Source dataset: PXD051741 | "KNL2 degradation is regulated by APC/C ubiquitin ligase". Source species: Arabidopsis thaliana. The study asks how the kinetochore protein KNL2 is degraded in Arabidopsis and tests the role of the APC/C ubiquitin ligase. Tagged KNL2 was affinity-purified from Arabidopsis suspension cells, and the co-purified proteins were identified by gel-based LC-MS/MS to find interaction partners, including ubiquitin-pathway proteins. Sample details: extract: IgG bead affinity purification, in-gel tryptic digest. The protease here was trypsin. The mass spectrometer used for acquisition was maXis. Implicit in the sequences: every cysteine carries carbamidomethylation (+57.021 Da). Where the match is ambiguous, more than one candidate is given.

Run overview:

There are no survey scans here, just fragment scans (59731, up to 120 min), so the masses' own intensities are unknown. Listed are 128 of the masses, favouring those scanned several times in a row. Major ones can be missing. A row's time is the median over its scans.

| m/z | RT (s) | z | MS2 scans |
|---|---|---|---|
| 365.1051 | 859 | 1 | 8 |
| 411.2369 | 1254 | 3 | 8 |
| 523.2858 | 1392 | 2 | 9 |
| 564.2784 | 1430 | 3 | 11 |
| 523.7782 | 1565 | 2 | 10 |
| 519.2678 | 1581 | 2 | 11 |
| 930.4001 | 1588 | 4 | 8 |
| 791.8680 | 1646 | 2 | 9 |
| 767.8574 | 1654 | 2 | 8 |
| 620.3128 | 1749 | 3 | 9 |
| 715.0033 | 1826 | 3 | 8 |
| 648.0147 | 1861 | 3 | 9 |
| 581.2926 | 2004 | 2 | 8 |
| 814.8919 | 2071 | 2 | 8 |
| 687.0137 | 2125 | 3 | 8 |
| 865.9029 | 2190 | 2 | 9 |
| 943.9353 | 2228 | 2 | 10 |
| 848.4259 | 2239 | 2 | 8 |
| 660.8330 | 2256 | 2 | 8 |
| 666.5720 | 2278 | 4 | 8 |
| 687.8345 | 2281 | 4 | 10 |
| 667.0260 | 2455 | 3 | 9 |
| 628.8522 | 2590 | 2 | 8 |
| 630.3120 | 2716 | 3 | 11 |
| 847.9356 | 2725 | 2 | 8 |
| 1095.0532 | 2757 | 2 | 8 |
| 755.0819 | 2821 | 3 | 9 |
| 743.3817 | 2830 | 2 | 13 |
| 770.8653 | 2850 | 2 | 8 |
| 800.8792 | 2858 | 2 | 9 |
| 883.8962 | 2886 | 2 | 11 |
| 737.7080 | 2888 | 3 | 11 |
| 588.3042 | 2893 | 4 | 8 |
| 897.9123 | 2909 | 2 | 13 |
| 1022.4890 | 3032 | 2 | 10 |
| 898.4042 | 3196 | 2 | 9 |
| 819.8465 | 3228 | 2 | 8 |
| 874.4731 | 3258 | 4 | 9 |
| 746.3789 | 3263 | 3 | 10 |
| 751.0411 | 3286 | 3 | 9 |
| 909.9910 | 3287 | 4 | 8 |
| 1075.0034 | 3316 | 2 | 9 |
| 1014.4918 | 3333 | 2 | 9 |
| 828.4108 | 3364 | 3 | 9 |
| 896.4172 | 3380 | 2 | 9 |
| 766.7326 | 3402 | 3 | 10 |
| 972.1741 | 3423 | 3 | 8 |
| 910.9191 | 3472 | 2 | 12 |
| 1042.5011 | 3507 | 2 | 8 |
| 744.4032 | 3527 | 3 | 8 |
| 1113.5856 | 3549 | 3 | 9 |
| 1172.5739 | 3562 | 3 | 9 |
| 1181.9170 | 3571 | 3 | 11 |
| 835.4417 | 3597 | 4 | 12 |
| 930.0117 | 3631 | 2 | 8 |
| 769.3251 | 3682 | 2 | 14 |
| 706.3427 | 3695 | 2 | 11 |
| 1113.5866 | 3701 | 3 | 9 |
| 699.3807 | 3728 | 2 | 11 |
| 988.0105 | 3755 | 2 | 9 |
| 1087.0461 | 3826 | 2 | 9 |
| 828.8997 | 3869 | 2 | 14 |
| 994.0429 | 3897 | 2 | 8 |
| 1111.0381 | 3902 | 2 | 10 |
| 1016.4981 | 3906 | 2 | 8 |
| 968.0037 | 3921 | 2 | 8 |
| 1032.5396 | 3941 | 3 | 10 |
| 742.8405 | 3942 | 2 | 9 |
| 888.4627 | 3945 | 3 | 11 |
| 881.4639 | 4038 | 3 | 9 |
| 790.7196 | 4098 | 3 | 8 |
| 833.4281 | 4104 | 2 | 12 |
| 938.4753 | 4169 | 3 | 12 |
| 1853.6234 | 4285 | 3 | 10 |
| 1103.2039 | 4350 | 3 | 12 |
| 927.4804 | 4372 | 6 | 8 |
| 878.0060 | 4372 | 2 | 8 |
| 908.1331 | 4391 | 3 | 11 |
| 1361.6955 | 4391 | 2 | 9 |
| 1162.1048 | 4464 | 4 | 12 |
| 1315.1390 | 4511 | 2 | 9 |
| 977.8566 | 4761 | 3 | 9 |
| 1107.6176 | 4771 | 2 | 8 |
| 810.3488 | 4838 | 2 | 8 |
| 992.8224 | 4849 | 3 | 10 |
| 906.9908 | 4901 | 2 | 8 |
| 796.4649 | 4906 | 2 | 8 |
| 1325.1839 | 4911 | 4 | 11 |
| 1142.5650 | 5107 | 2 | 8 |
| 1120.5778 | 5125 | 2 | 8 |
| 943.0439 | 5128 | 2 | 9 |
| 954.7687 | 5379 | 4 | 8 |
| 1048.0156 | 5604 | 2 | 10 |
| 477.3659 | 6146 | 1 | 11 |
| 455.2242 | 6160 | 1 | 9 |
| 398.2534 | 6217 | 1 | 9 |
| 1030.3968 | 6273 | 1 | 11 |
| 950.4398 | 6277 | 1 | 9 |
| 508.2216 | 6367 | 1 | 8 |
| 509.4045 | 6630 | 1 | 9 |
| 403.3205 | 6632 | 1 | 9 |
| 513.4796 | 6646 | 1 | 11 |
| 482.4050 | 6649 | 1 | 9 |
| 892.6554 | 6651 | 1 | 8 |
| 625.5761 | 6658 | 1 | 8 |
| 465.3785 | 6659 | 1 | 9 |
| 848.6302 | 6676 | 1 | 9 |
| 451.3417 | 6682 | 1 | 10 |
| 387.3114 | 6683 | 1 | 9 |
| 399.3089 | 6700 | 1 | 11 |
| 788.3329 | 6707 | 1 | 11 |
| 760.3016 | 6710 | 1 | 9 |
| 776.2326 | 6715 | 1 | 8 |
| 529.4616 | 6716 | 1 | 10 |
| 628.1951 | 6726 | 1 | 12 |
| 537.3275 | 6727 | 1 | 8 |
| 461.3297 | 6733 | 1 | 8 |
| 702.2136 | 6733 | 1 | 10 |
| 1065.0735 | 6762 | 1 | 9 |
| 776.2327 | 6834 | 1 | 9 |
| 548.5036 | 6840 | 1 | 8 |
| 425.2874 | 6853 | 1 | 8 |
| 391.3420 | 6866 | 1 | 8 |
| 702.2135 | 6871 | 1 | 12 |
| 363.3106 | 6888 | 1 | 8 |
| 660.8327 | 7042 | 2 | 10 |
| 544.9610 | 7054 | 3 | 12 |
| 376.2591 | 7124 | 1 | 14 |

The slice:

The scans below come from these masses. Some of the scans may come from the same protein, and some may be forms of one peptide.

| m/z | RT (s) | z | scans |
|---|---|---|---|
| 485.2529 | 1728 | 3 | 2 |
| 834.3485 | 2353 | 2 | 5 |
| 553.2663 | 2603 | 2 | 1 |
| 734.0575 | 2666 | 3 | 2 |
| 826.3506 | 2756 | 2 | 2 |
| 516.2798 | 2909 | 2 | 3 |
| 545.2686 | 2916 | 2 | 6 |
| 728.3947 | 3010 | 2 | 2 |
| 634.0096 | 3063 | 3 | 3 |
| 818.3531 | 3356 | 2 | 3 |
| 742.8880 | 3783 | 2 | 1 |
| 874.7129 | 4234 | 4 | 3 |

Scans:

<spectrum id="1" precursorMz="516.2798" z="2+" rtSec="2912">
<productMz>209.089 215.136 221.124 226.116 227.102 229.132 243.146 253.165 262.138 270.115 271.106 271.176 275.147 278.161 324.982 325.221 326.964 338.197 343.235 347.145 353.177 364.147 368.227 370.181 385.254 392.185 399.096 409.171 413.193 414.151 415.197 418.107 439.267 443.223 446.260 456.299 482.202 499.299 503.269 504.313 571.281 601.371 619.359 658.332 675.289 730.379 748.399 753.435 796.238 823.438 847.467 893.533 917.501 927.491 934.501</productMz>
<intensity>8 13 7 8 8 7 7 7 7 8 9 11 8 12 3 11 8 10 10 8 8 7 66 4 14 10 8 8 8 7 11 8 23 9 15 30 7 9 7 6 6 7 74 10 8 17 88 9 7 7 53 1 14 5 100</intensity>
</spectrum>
Candidates: {"PSVEYAPLR": "99%"}
From: Protein transport protein SEC23 B (SEC23B, Q8H0S3)
Ions assigned:
  385.254 y3
  456.299 y4
  619.359 y5
  748.399 y6
  847.467 y7
  934.501 y8
  271.176 y2-NH3
  368.227 y3-NH3
  439.267 y4-NH3
  730.379 y6-H2O
  392.185 int VEY

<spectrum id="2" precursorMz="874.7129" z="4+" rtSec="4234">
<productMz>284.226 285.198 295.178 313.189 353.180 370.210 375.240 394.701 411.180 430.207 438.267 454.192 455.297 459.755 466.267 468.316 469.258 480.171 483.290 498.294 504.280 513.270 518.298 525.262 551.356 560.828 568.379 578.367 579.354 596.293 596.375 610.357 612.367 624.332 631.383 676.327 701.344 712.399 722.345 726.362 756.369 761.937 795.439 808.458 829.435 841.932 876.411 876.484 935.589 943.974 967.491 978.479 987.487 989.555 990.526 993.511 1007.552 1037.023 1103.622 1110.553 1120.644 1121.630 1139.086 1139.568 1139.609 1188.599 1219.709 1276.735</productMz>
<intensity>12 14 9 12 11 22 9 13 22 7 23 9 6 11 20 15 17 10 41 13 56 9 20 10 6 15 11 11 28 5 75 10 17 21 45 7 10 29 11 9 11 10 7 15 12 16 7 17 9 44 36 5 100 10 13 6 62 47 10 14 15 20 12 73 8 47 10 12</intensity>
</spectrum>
Candidates: {"QAIGLLPENALVGFVSFGTQAHVHELGFSDLTK": "90%"}
From: Protein transport protein SEC23 B (SEC23B, Q8H0S3)
Ions assigned:
  841.932 y15++
  943.974 y17++
  987.487 y18++
  1037.023 y19++
  1110.553 y20++
  1139.086 y21++
  1188.599 y22++
  967.491 y27+++
  313.189 b3
  370.210 b4
  483.290 b5
  596.375 b6
  1007.552 b10
  1120.644 b11
  1219.709 b12
  1276.735 b13
  978.479 y18-H2O++
  295.178 b3-H2O
  353.180 b4-NH3
  466.267 b5-NH3
  578.367 b6-H2O
  579.354 b6-NH3
  989.555 b10-H2O
  990.526 b10-NH3
  1103.622 b11-NH3
  455.297 a5
  568.379 a6
  624.332 int PENALV

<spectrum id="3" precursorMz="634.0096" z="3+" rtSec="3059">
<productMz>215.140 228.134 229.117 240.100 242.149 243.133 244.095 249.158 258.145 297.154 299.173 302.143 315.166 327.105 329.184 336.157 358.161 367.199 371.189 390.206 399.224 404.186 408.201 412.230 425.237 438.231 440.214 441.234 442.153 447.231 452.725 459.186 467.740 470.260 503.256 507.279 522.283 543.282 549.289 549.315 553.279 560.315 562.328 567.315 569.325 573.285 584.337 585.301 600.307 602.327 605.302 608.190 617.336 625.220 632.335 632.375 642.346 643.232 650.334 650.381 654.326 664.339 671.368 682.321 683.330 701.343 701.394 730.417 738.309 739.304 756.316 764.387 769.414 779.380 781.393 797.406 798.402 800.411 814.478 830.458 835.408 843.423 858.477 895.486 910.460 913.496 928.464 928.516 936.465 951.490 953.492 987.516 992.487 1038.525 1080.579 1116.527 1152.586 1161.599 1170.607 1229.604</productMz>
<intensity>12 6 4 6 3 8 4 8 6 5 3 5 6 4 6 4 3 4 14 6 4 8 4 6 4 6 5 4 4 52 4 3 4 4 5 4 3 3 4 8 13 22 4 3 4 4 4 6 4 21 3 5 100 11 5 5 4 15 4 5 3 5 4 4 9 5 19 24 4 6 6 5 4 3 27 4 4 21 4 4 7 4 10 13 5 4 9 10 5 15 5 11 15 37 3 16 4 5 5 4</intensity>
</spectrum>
Candidates: {"EISKDQVLEQLGLGASGR": "99%"}
From: Protein transport protein SEC23 B (SEC23B, Q8H0S3)
Ions assigned:
  390.206 y4
  447.231 y5
  560.315 y6
  617.336 y7
  730.417 y8
  858.477 y9
  987.516 y10
  243.133 b2
  573.285 b5
  701.343 b6
  800.411 b7
  913.496 b8
  1170.607 b10
  642.346 b11++
  302.143 y3-NH3
  543.282 y6-NH3
  600.307 y7-NH3
  441.234 b4-NH3
  683.330 b6-H2O
  895.486 b8-H2O
  1152.586 b10-H2O
  215.140 a2
  242.149 int LGA
  299.173 int QLG
  329.184 int LGAS
  371.189 int LEQ
  470.260 int QVLE
Further peaks fit a co-eluting peptide: NLSGLVEWYGK, 2+, precursor 633.33. Ions: b2 228.134, b3 315.166, y3 367.199, y4 553.279, b6 584.337, y5 682.321, y8 951.490, y9 1038.525

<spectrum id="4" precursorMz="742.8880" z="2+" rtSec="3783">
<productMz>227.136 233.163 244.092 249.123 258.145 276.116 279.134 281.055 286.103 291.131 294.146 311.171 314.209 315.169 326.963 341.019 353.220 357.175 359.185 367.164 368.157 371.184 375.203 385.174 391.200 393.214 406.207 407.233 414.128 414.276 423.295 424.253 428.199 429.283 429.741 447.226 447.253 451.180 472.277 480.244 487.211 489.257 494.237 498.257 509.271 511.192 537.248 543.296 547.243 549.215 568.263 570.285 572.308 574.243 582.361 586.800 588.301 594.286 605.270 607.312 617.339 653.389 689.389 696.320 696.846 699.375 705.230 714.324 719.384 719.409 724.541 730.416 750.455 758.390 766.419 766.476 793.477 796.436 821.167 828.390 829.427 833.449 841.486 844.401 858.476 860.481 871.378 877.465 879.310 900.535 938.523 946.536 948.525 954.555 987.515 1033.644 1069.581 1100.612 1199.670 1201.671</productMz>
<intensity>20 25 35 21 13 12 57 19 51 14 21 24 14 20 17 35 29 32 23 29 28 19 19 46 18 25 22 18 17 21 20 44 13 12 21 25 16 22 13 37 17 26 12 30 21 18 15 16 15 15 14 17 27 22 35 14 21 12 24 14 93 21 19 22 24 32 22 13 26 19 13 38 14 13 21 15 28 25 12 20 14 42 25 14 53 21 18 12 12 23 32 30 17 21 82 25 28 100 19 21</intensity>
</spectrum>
Against scan 3, this peptide measures about 415.25 Da lighter. Recurring here: that scan's y5, y7, y8, y9 and y10. Moved by the same mass: scan 3's b6 to 286.103 (b2 here), b7 to 385.174 (b3 here), b8 to 498.257 (b4 here).
Candidates: {"(ac)-DQVLEQLGLGASGR": "85%"}
From: Protein transport protein SEC23 B (SEC23B, Q8H0S3)
Ions assigned:
  447.226 y5
  617.339 y7
  730.416 y8
  858.476 y9
  429.741 y9++
  987.515 y10
  1100.612 y11
  1199.670 y12
  286.103 b2
  385.174 b3
  498.257 b4
  543.296 y6-NH3
  367.164 b3-H2O
  480.244 b4-H2O
  357.175 a3

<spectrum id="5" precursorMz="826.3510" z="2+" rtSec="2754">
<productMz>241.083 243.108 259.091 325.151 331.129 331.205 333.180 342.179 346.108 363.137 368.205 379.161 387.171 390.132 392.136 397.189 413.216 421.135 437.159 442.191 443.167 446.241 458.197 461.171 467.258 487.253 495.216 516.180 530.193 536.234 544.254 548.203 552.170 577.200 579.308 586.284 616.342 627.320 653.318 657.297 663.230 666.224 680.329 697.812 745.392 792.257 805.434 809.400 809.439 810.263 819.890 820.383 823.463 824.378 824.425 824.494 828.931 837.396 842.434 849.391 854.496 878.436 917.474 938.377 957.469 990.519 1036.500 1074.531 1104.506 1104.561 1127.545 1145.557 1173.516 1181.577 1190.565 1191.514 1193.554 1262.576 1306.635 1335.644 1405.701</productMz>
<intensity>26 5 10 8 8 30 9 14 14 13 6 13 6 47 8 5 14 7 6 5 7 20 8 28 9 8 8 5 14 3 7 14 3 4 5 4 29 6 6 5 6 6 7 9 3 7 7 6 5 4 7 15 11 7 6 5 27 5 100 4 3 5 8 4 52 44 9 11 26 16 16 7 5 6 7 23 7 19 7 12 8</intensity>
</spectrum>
Candidates: {"(ac)-SEMASM(ox)DPEGIDGVR": "99%"}
From: Protein transport protein SEC23 B (SEC23B, Q8H0S3)
Ions assigned:
  331.205 y3
  446.241 y4
  616.342 y6
  745.392 y7
  842.434 y8
  957.469 y9
  1104.506 y10
  1191.514 y11
  1262.576 y12
  259.091 b2
  390.132 b3
  461.171 b4
  548.203 b5
  810.263 b7
  824.425 y8-H2O
  413.216 y8-NH3++
  1173.516 y11-H2O
  241.083 b2-H2O
  443.167 b4-H2O
  530.193 b5-H2O
  792.257 b7-H2O

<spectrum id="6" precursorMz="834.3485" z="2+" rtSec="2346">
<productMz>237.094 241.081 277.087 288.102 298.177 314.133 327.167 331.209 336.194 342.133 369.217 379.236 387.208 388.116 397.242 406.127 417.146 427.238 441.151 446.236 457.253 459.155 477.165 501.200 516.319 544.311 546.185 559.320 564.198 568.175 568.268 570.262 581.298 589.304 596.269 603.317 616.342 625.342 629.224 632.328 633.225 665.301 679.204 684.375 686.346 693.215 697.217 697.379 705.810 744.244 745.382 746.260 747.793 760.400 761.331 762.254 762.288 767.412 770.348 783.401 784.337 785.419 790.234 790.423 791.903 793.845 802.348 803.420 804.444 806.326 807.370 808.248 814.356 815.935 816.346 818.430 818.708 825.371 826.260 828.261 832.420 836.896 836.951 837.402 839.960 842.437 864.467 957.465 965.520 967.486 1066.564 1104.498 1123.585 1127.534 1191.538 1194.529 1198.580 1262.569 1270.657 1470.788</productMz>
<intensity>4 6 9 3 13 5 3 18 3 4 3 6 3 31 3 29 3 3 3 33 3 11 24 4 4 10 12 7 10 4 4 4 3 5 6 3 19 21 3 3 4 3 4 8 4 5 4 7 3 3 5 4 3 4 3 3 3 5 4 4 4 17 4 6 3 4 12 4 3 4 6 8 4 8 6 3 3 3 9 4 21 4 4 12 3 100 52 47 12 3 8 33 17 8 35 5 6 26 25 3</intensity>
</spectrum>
Compared with scan 5, the neutral mass is about 15.99 Da heavier. Shared peaks include scan 5's y4, y6, y7, y8, y9, y10, y11 and y12. Moved by the same mass: that scan's b3 to 406.127, b4 to 477.165, b5 to 564.198, b7 to 826.260.
Candidates: {"(ac)-SEM(ox)ASM(ox)DPEGIDGVR": "99%"}
From: Protein transport protein SEC23 B (SEC23B, Q8H0S3)
Ions assigned:
  331.209 y3
  446.236 y4
  559.320 y5
  616.342 y6
  745.382 y7
  842.437 y8
  957.465 y9
  1104.498 y10
  1191.538 y11
  596.269 y11++
  1262.569 y12
  406.127 b3
  477.165 b4
  564.198 b5
  826.260 b7
  1127.534 y11-CH4SO
  241.081 b2-H2O
  388.116 b3-H2O
  459.155 b4-H2O
  546.185 b5-H2O
  808.248 b7-H2O
  802.348 p-CH4SO++
  277.087 int EM(ox)

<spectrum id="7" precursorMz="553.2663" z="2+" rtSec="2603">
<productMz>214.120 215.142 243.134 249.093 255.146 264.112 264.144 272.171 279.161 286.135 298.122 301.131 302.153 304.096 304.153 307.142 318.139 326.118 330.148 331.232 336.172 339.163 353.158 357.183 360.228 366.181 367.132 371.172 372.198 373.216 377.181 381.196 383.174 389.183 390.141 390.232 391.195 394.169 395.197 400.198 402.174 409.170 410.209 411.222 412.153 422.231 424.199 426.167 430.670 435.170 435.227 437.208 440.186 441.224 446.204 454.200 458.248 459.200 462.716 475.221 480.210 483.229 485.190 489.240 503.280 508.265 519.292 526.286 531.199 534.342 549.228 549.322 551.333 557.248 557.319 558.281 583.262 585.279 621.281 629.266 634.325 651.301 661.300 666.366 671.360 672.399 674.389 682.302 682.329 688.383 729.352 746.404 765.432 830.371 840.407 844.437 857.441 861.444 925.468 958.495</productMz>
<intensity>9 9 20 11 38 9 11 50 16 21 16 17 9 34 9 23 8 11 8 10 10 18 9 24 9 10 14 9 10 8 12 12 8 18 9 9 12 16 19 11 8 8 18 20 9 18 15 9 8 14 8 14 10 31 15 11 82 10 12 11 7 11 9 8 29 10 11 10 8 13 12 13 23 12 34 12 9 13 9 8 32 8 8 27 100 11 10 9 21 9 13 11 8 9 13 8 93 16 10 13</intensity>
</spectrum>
Candidates: {"M(ox)TWNVWPR": "99%"}
From: Protein transport protein SEC23 B (SEC23B, Q8H0S3)
Ions assigned:
  272.171 y2
  458.248 y3
  557.319 y4
  279.161 y4++
  671.360 y5
  857.441 y6
  958.495 y7
  249.093 b2
  435.170 b3
  255.146 y2-NH3
  441.224 y3-NH3
  840.407 y6-NH3
  371.172 b3-CH4SO
  531.199 b4-H2O
  400.198 int WNV
  402.174 int TWN

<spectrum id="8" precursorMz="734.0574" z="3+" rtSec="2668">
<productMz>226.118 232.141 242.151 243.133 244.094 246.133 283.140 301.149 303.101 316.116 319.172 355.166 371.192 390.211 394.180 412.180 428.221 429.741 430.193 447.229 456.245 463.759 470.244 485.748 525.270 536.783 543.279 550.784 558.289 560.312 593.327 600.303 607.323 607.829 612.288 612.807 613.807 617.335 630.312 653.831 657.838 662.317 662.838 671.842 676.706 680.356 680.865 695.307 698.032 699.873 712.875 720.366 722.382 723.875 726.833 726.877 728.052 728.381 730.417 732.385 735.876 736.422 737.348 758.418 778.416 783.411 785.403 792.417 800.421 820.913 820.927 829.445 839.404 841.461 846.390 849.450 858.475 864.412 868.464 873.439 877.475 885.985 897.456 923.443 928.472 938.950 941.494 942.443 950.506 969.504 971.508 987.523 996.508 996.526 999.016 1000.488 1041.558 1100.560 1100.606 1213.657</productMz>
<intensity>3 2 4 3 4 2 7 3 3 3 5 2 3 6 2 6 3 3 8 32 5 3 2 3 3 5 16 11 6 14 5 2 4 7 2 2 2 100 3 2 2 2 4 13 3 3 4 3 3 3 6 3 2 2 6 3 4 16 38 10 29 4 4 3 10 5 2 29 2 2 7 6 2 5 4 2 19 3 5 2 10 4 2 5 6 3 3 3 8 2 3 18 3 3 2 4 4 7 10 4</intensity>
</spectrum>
Relative to scan 3, this peptide measures about 300.14 Da heavier. The peaks in common include scan 3's y4, y5, y6, y7, y8, y9 and y10. Shifted by that mass, divided by the ion's charge: that scan's b2 to 543.279 (b5 here), b5 to 873.439 (b8 here), b7 to 1100.560 (b10 here), b8 to 1213.657 (b11 here), b11++ to 792.417 (b14++ here).
Candidates: {"GDKEISKDQVLEQLGLGASGR": "99%"}
From: Protein transport protein SEC23 B (SEC23B, Q8H0S3)
Ions assigned:
  232.141 y2
  319.172 y3
  390.211 y4
  447.229 y5
  560.312 y6
  617.335 y7
  730.417 y8
  858.475 y9
  429.741 y9++
  987.523 y10
  1100.606 y11
  829.445 y16++
  885.985 y17++
  950.506 y18++
  676.706 y19+++
  301.149 b3
  430.193 b4
  543.279 b5
  630.312 b6
  758.418 b7
  873.439 b8
  1100.560 b10
  550.784 b10++
  1213.657 b11
  607.323 b11++
  671.842 b12++
  735.876 b13++
  792.417 b14++
  820.927 b15++
  877.475 b16++
  941.494 b18++
  600.303 y7-NH3
  841.461 y9-NH3
  969.504 y10-H2O
  485.748 y10-NH3++
  712.875 y14-H2O++
  283.140 b3-H2O
  412.180 b4-H2O
  525.270 b5-H2O
  612.288 b6-H2O
  371.192 b7-NH3++
  428.221 b8-H2O++
  662.838 b12-H2O++
  726.877 b13-H2O++
  783.411 b14-H2O++
  868.464 b16-H2O++
  897.456 b17-NH3++
  728.052 p-H2O+++
  728.381 p-NH3+++
  242.151 int QL
  243.133 int EI
  244.094 int DQ
  456.245 int DQVL

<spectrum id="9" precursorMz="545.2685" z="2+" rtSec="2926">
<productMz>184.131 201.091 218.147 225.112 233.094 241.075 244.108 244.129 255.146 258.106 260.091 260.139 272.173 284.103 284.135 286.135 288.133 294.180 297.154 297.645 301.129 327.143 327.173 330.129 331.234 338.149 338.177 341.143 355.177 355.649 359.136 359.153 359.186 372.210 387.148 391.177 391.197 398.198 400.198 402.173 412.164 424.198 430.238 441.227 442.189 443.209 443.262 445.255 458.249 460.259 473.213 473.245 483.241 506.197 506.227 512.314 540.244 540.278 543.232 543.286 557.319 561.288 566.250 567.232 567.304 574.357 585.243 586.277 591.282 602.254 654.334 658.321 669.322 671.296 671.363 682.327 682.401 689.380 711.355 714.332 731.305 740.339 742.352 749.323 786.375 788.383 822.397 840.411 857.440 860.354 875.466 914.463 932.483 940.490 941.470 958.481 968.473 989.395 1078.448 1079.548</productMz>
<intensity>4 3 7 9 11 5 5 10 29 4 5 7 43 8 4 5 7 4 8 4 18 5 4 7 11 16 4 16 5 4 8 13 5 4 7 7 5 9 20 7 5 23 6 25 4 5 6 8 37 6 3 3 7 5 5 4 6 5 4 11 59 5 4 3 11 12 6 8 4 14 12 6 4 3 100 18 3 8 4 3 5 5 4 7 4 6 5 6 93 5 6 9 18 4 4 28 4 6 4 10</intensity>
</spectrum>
Compared with scan 7, this peptide measures about 16.00 Da lighter. Shared peaks include scan 7's y2, y3, y4, y5, y6 and y7. Shifted by that mass: that scan's b2 to 233.094.
Candidates: {"MTWNVWPR": "99%"}
From: Protein transport protein SEC23 B (SEC23B, Q8H0S3)
Ions assigned:
  272.173 y2
  458.249 y3
  557.319 y4
  671.363 y5
  857.440 y6
  958.481 y7
  233.094 b2
  255.146 y2-NH3
  441.227 y3-NH3
  654.334 y5-NH3
  840.411 y6-NH3
  940.490 y7-H2O
  941.470 y7-NH3
  391.177 a3
  260.139 int TW-CO
  288.133 int TW
  301.129 int WN
  400.198 int WNV
  402.173 int TWN
  586.277 int WNVW
Further peaks fit a co-eluting peptide: ILAEEFGWDKDLAK, 3+, precursor 545.62. Ions: y2 218.147, y3 331.234, y5 574.357, y6 689.380, y7 875.466, y8 932.483, y9 1079.548

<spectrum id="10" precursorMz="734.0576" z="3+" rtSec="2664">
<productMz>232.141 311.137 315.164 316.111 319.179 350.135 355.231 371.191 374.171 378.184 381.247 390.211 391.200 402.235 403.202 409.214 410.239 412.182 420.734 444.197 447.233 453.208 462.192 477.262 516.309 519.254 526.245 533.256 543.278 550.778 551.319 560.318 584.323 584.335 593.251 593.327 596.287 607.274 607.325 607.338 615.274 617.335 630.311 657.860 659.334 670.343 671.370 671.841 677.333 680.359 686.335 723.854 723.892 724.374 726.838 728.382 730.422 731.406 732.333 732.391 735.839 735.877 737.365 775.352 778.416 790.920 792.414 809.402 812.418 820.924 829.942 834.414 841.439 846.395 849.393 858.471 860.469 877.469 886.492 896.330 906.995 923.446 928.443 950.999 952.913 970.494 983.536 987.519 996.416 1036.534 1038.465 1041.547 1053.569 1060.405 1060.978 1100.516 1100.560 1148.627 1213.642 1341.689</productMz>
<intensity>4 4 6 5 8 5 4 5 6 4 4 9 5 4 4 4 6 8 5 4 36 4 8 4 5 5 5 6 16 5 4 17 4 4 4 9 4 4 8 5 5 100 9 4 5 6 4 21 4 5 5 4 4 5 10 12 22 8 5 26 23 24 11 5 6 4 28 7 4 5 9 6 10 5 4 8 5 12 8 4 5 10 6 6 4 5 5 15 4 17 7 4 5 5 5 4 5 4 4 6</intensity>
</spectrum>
Same precursor as scan 8 and at about the same time. Recurring here: scan 8's y3, y4, y5, y6, y7, y8, y9 and y10.
Candidates: {"GDKEISKDQVLEQLGLGASGR": "99%"}
From: Protein transport protein SEC23 B (SEC23B, Q8H0S3)
Ions assigned:
  232.141 y2
  319.179 y3
  390.211 y4
  447.233 y5
  560.318 y6
  617.335 y7
  730.422 y8
  858.471 y9
  987.519 y10
  543.278 b5
  630.311 b6
  1100.560 b10
  550.778 b10++
  1213.642 b11
  607.325 b11++
  671.841 b12++
  735.877 b13++
  792.414 b14++
  820.924 b15++
  877.469 b16++
  841.439 y9-NH3
  420.734 y9-H2O++
  970.494 y10-NH3
  412.182 b4-H2O
  526.245 b5-NH3
  371.191 b7-NH3++
  812.418 b15-NH3++
  728.382 p-NH3+++

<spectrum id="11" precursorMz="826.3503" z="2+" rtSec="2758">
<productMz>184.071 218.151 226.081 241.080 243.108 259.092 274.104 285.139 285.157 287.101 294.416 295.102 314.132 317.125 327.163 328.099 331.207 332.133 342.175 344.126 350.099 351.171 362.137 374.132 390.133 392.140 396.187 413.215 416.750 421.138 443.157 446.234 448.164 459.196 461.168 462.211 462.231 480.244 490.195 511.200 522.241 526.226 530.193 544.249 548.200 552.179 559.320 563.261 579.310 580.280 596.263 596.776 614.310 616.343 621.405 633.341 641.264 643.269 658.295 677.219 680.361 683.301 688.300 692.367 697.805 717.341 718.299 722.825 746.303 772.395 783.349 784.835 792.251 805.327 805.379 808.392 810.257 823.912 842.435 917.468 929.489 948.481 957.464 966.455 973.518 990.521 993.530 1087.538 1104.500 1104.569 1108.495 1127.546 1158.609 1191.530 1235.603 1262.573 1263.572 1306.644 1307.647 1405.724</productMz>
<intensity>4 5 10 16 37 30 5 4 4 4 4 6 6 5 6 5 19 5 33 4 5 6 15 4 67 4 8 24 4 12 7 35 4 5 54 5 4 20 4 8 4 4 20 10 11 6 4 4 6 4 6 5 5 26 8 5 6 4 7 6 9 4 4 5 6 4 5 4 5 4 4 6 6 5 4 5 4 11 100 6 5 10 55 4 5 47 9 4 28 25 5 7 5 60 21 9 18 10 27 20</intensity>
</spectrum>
Same precursor as scan 5 and at about the same time. The peaks in common include that scan's y3, y4, y6, y8, y9, y10, y11 and y12.
Candidates: {"(ac)-SEMASM(ox)DPEGIDGVR": "99%"}
From: Protein transport protein SEC23 B (SEC23B, Q8H0S3)
Ions assigned:
  331.207 y3
  446.234 y4
  559.320 y5
  616.343 y6
  842.435 y8
  957.464 y9
  1104.500 y10
  1191.530 y11
  596.263 y11++
  1262.573 y12
  259.092 b2
  390.133 b3
  461.168 b4
  548.200 b5
  810.257 b7
  413.215 y8-NH3++
  688.300 y13-H2O++
  241.080 b2-H2O
  443.157 b4-H2O
  530.193 b5-H2O
  677.219 b6-H2O
  792.251 b7-H2O
  362.137 a3
  350.099 int SM(ox)D
  421.138 int ASM(ox)D

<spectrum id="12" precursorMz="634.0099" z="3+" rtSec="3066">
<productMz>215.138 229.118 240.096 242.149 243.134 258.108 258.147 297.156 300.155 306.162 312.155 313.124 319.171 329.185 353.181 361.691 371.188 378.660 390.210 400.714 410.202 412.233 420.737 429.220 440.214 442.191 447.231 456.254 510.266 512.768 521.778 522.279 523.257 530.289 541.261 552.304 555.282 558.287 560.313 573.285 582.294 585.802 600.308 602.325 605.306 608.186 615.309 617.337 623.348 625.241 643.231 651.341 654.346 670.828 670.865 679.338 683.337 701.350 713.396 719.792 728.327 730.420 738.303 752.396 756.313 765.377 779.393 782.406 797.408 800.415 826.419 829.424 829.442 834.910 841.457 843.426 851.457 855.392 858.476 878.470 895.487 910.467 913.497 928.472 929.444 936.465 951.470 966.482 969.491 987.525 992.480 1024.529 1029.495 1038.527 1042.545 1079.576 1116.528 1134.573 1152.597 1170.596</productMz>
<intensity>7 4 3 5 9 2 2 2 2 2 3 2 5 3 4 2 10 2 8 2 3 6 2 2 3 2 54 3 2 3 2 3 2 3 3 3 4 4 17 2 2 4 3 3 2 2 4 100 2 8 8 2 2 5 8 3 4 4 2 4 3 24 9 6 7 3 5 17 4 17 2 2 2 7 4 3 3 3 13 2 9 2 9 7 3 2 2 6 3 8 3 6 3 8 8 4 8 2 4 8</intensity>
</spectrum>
The same precursor as scan 3 and at about the same time. Recurring here: scan 3's b10, y4, y5, y6, y7, y8, y9 and y10.
Candidates: {"EISKDQVLEQLGLGASGR": "99%"}
From: Protein transport protein SEC23 B (SEC23B, Q8H0S3)
Ions assigned:
  319.171 y3
  390.210 y4
  447.231 y5
  560.313 y6
  617.337 y7
  730.420 y8
  858.476 y9
  987.525 y10
  829.442 y16++
  243.134 b2
  573.285 b5
  701.350 b6
  800.415 b7
  400.714 b7++
  913.497 b8
  1042.545 b9
  521.778 b9++
  1170.596 b10
  585.802 b10++
  670.865 b12++
  429.220 y5-H2O
  600.308 y7-NH3
  713.396 y8-NH3
  841.457 y9-NH3
  420.737 y9-H2O++
  312.155 b3-H2O
  555.282 b5-H2O
  683.337 b6-H2O
  782.406 b7-H2O
  895.487 b8-H2O
  1024.529 b9-H2O
  512.768 b9-H2O++
  1152.597 b10-H2O
  826.419 b16-NH3++
  215.138 a2
  240.096 int EQ-H2O
  242.149 int QL
  258.108 int EQ
  329.185 int LGAS

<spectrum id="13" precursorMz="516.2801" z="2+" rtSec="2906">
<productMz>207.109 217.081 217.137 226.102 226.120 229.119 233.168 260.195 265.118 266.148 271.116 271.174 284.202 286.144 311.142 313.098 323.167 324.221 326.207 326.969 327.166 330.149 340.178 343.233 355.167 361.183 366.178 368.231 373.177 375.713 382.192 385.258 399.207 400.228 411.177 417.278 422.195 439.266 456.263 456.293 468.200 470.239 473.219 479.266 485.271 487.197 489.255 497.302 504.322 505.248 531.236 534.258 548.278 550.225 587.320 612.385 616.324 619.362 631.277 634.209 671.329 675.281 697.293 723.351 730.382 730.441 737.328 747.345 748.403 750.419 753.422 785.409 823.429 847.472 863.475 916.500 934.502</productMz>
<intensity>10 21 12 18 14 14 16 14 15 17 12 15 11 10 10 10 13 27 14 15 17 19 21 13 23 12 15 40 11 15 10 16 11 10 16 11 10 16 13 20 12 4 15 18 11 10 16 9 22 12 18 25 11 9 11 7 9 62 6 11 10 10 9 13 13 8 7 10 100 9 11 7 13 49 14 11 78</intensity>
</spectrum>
The same precursor as scan 1 and at about the same time. Shared peaks include scan 1's y3, y4, y5, y6, y7 and y8.
Candidates: {"PSVEYAPLR": "99%"}
From: Protein transport protein SEC23 B (SEC23B, Q8H0S3)
Ions assigned:
  385.258 y3
  456.293 y4
  619.362 y5
  748.403 y6
  847.472 y7
  934.502 y8
  368.231 y3-NH3
  439.266 y4-NH3
  916.500 y8-H2O
  266.148 b3-H2O

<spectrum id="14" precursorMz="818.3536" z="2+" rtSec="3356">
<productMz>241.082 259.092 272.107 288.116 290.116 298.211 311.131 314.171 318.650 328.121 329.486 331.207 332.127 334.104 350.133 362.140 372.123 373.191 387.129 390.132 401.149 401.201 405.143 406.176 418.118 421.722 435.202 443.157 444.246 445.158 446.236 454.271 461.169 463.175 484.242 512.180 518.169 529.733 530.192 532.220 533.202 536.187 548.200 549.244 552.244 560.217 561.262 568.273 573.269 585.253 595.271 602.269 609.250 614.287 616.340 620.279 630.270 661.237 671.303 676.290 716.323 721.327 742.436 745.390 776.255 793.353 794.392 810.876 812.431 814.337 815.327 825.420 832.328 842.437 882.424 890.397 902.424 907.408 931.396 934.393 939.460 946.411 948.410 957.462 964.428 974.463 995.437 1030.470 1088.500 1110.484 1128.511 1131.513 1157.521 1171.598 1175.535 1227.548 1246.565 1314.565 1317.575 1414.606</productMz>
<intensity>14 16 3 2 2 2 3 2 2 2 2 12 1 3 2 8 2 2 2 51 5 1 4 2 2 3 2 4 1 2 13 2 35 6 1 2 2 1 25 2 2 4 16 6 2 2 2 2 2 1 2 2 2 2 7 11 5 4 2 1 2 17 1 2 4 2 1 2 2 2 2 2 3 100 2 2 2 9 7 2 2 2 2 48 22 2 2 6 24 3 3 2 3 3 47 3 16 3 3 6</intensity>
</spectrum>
Relative to scan 11, the neutral mass is about 15.99 Da lighter. Recurring here: scan 11's b3, b4, b5, y3, y4, y6, y8 and y9. Shifted by that mass: that scan's y10 to 1088.500, y11 to 1175.535, y12 to 1246.565.
Candidates: {"(ac)-SEMASMDPEGIDGVR": "99%"}
From: Protein transport protein SEC23 B (SEC23B, Q8H0S3)
Ions assigned:
  331.207 y3
  446.236 y4
  616.340 y6
  745.390 y7
  373.191 y7++
  842.437 y8
  421.722 y8++
  957.462 y9
  1088.500 y10
  1175.535 y11
  1246.565 y12
  259.092 b2
  390.132 b3
  461.169 b4
  548.200 b5
  939.460 y9-H2O
  1157.521 y11-H2O
  241.082 b2-H2O
  372.123 b3-H2O
  443.157 b4-H2O
  530.192 b5-H2O
  661.237 b6-H2O
  776.255 b7-H2O
  362.140 a3
  272.107 int MAS-H2O
  290.116 int MAS
  332.127 int EMA
  334.104 int SMD
  405.143 int ASMD

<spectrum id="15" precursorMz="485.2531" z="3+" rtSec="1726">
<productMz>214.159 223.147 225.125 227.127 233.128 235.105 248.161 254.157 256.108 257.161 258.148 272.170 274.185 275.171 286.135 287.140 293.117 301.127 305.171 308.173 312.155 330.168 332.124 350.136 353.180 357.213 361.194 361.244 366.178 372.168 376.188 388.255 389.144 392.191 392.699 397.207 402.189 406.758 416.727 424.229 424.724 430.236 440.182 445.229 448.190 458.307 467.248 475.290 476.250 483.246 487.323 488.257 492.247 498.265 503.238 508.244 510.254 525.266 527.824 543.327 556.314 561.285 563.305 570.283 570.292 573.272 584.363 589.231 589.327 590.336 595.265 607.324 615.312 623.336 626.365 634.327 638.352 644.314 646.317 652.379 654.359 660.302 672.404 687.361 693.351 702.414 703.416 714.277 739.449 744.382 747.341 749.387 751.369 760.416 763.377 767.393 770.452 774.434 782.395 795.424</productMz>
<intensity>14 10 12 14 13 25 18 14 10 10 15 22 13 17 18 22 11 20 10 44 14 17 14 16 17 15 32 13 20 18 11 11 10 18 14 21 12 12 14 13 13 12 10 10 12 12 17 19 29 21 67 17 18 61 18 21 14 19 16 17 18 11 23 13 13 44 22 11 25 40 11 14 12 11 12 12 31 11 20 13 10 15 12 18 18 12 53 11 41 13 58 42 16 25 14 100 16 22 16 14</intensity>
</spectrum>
Candidates: {"AHVHELGFSDLTK": "99%"}
From: Protein transport protein SEC23 B (SEC23B, Q8H0S3)
Ions assigned:
  248.161 y2
  361.244 y3
  563.305 y5
  767.393 y7
  623.336 y11++
  308.173 b3
  445.229 b4
  687.361 b6
  744.382 b7
  693.351 y6-NH3
  749.387 y7-H2O

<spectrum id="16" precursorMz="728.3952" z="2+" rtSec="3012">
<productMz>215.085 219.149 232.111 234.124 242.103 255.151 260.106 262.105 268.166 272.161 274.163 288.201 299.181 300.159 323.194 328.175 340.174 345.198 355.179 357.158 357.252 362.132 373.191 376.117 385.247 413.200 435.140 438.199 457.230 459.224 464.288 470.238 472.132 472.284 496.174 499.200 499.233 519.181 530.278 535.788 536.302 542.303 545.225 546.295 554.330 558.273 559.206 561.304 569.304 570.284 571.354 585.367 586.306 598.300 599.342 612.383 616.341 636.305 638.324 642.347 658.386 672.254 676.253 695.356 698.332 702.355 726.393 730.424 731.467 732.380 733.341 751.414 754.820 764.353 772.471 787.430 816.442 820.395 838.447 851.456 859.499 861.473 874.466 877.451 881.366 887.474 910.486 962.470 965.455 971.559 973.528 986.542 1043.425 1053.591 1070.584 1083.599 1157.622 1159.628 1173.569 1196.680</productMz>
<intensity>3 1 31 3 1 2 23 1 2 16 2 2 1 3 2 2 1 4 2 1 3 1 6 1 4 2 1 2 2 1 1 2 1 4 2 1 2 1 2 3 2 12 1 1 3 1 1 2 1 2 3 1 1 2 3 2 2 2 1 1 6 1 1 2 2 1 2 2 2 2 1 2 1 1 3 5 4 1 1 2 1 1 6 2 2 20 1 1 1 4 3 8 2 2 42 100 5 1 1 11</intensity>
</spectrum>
Candidates: {"CVIPVAACISPIR": "99%"}
From: Protein transport protein SEC23 B (SEC23B, Q8H0S3)
Ions assigned:
  288.201 y2
  472.284 y4
  585.367 y5
  816.442 y7
  887.474 y8
  986.542 y9
  1083.599 y10
  542.303 y10++
  1196.680 y11
  260.106 b2
  373.191 b3
  470.238 b4
  569.304 b5
  355.179 b3-H2O
  232.111 a2
  345.198 a3
  268.166 int PVA
  499.233 int PVAAC
Further peaks fit a co-eluting peptide: SLALPVSESPLSVR, 2+, precursor 727.91. Ions: b3 272.161, b4 385.247, y5 571.354, y6 658.386, y7 787.430, y8 874.466, y9 973.528, y10 1070.584

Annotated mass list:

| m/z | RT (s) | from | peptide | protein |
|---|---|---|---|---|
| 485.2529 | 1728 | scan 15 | AHVHELGFSDLTK | SEC23B |
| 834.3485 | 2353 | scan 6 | (ac)-SEM(ox)ASM(ox)DPEGIDGVR | SEC23B |
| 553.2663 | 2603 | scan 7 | M(ox)TWNVWPR | SEC23B |
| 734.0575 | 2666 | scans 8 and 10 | GDKEISKDQVLEQLGLGASGR | SEC23B |
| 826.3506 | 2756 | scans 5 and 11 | (ac)-SEMASM(ox)DPEGIDGVR | SEC23B |
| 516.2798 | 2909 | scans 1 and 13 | PSVEYAPLR | SEC23B |
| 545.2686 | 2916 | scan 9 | MTWNVWPR | SEC23B |
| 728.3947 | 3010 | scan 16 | CVIPVAACISPIR | SEC23B |
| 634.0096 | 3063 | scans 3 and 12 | EISKDQVLEQLGLGASGR | SEC23B |
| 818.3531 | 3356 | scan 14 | (ac)-SEMASMDPEGIDGVR | SEC23B |
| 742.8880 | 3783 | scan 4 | (ac)-DQVLEQLGLGASGR | SEC23B |
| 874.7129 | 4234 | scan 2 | QAIGLLPENALVGFVSFGTQAHVHELGFSDLTK | SEC23B |

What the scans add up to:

- Scans 1, 2, 3, 4, 5, 6, 7, 8, 9, 10, 11, 12, 13, 14, 15 and 16: 9 peptides of Protein transport protein SEC23 B (SEC23B, Q8H0S3). These scans cover residues 2-24, 32-44, 50-58, 166-198 and 204-224 of its 783 residues.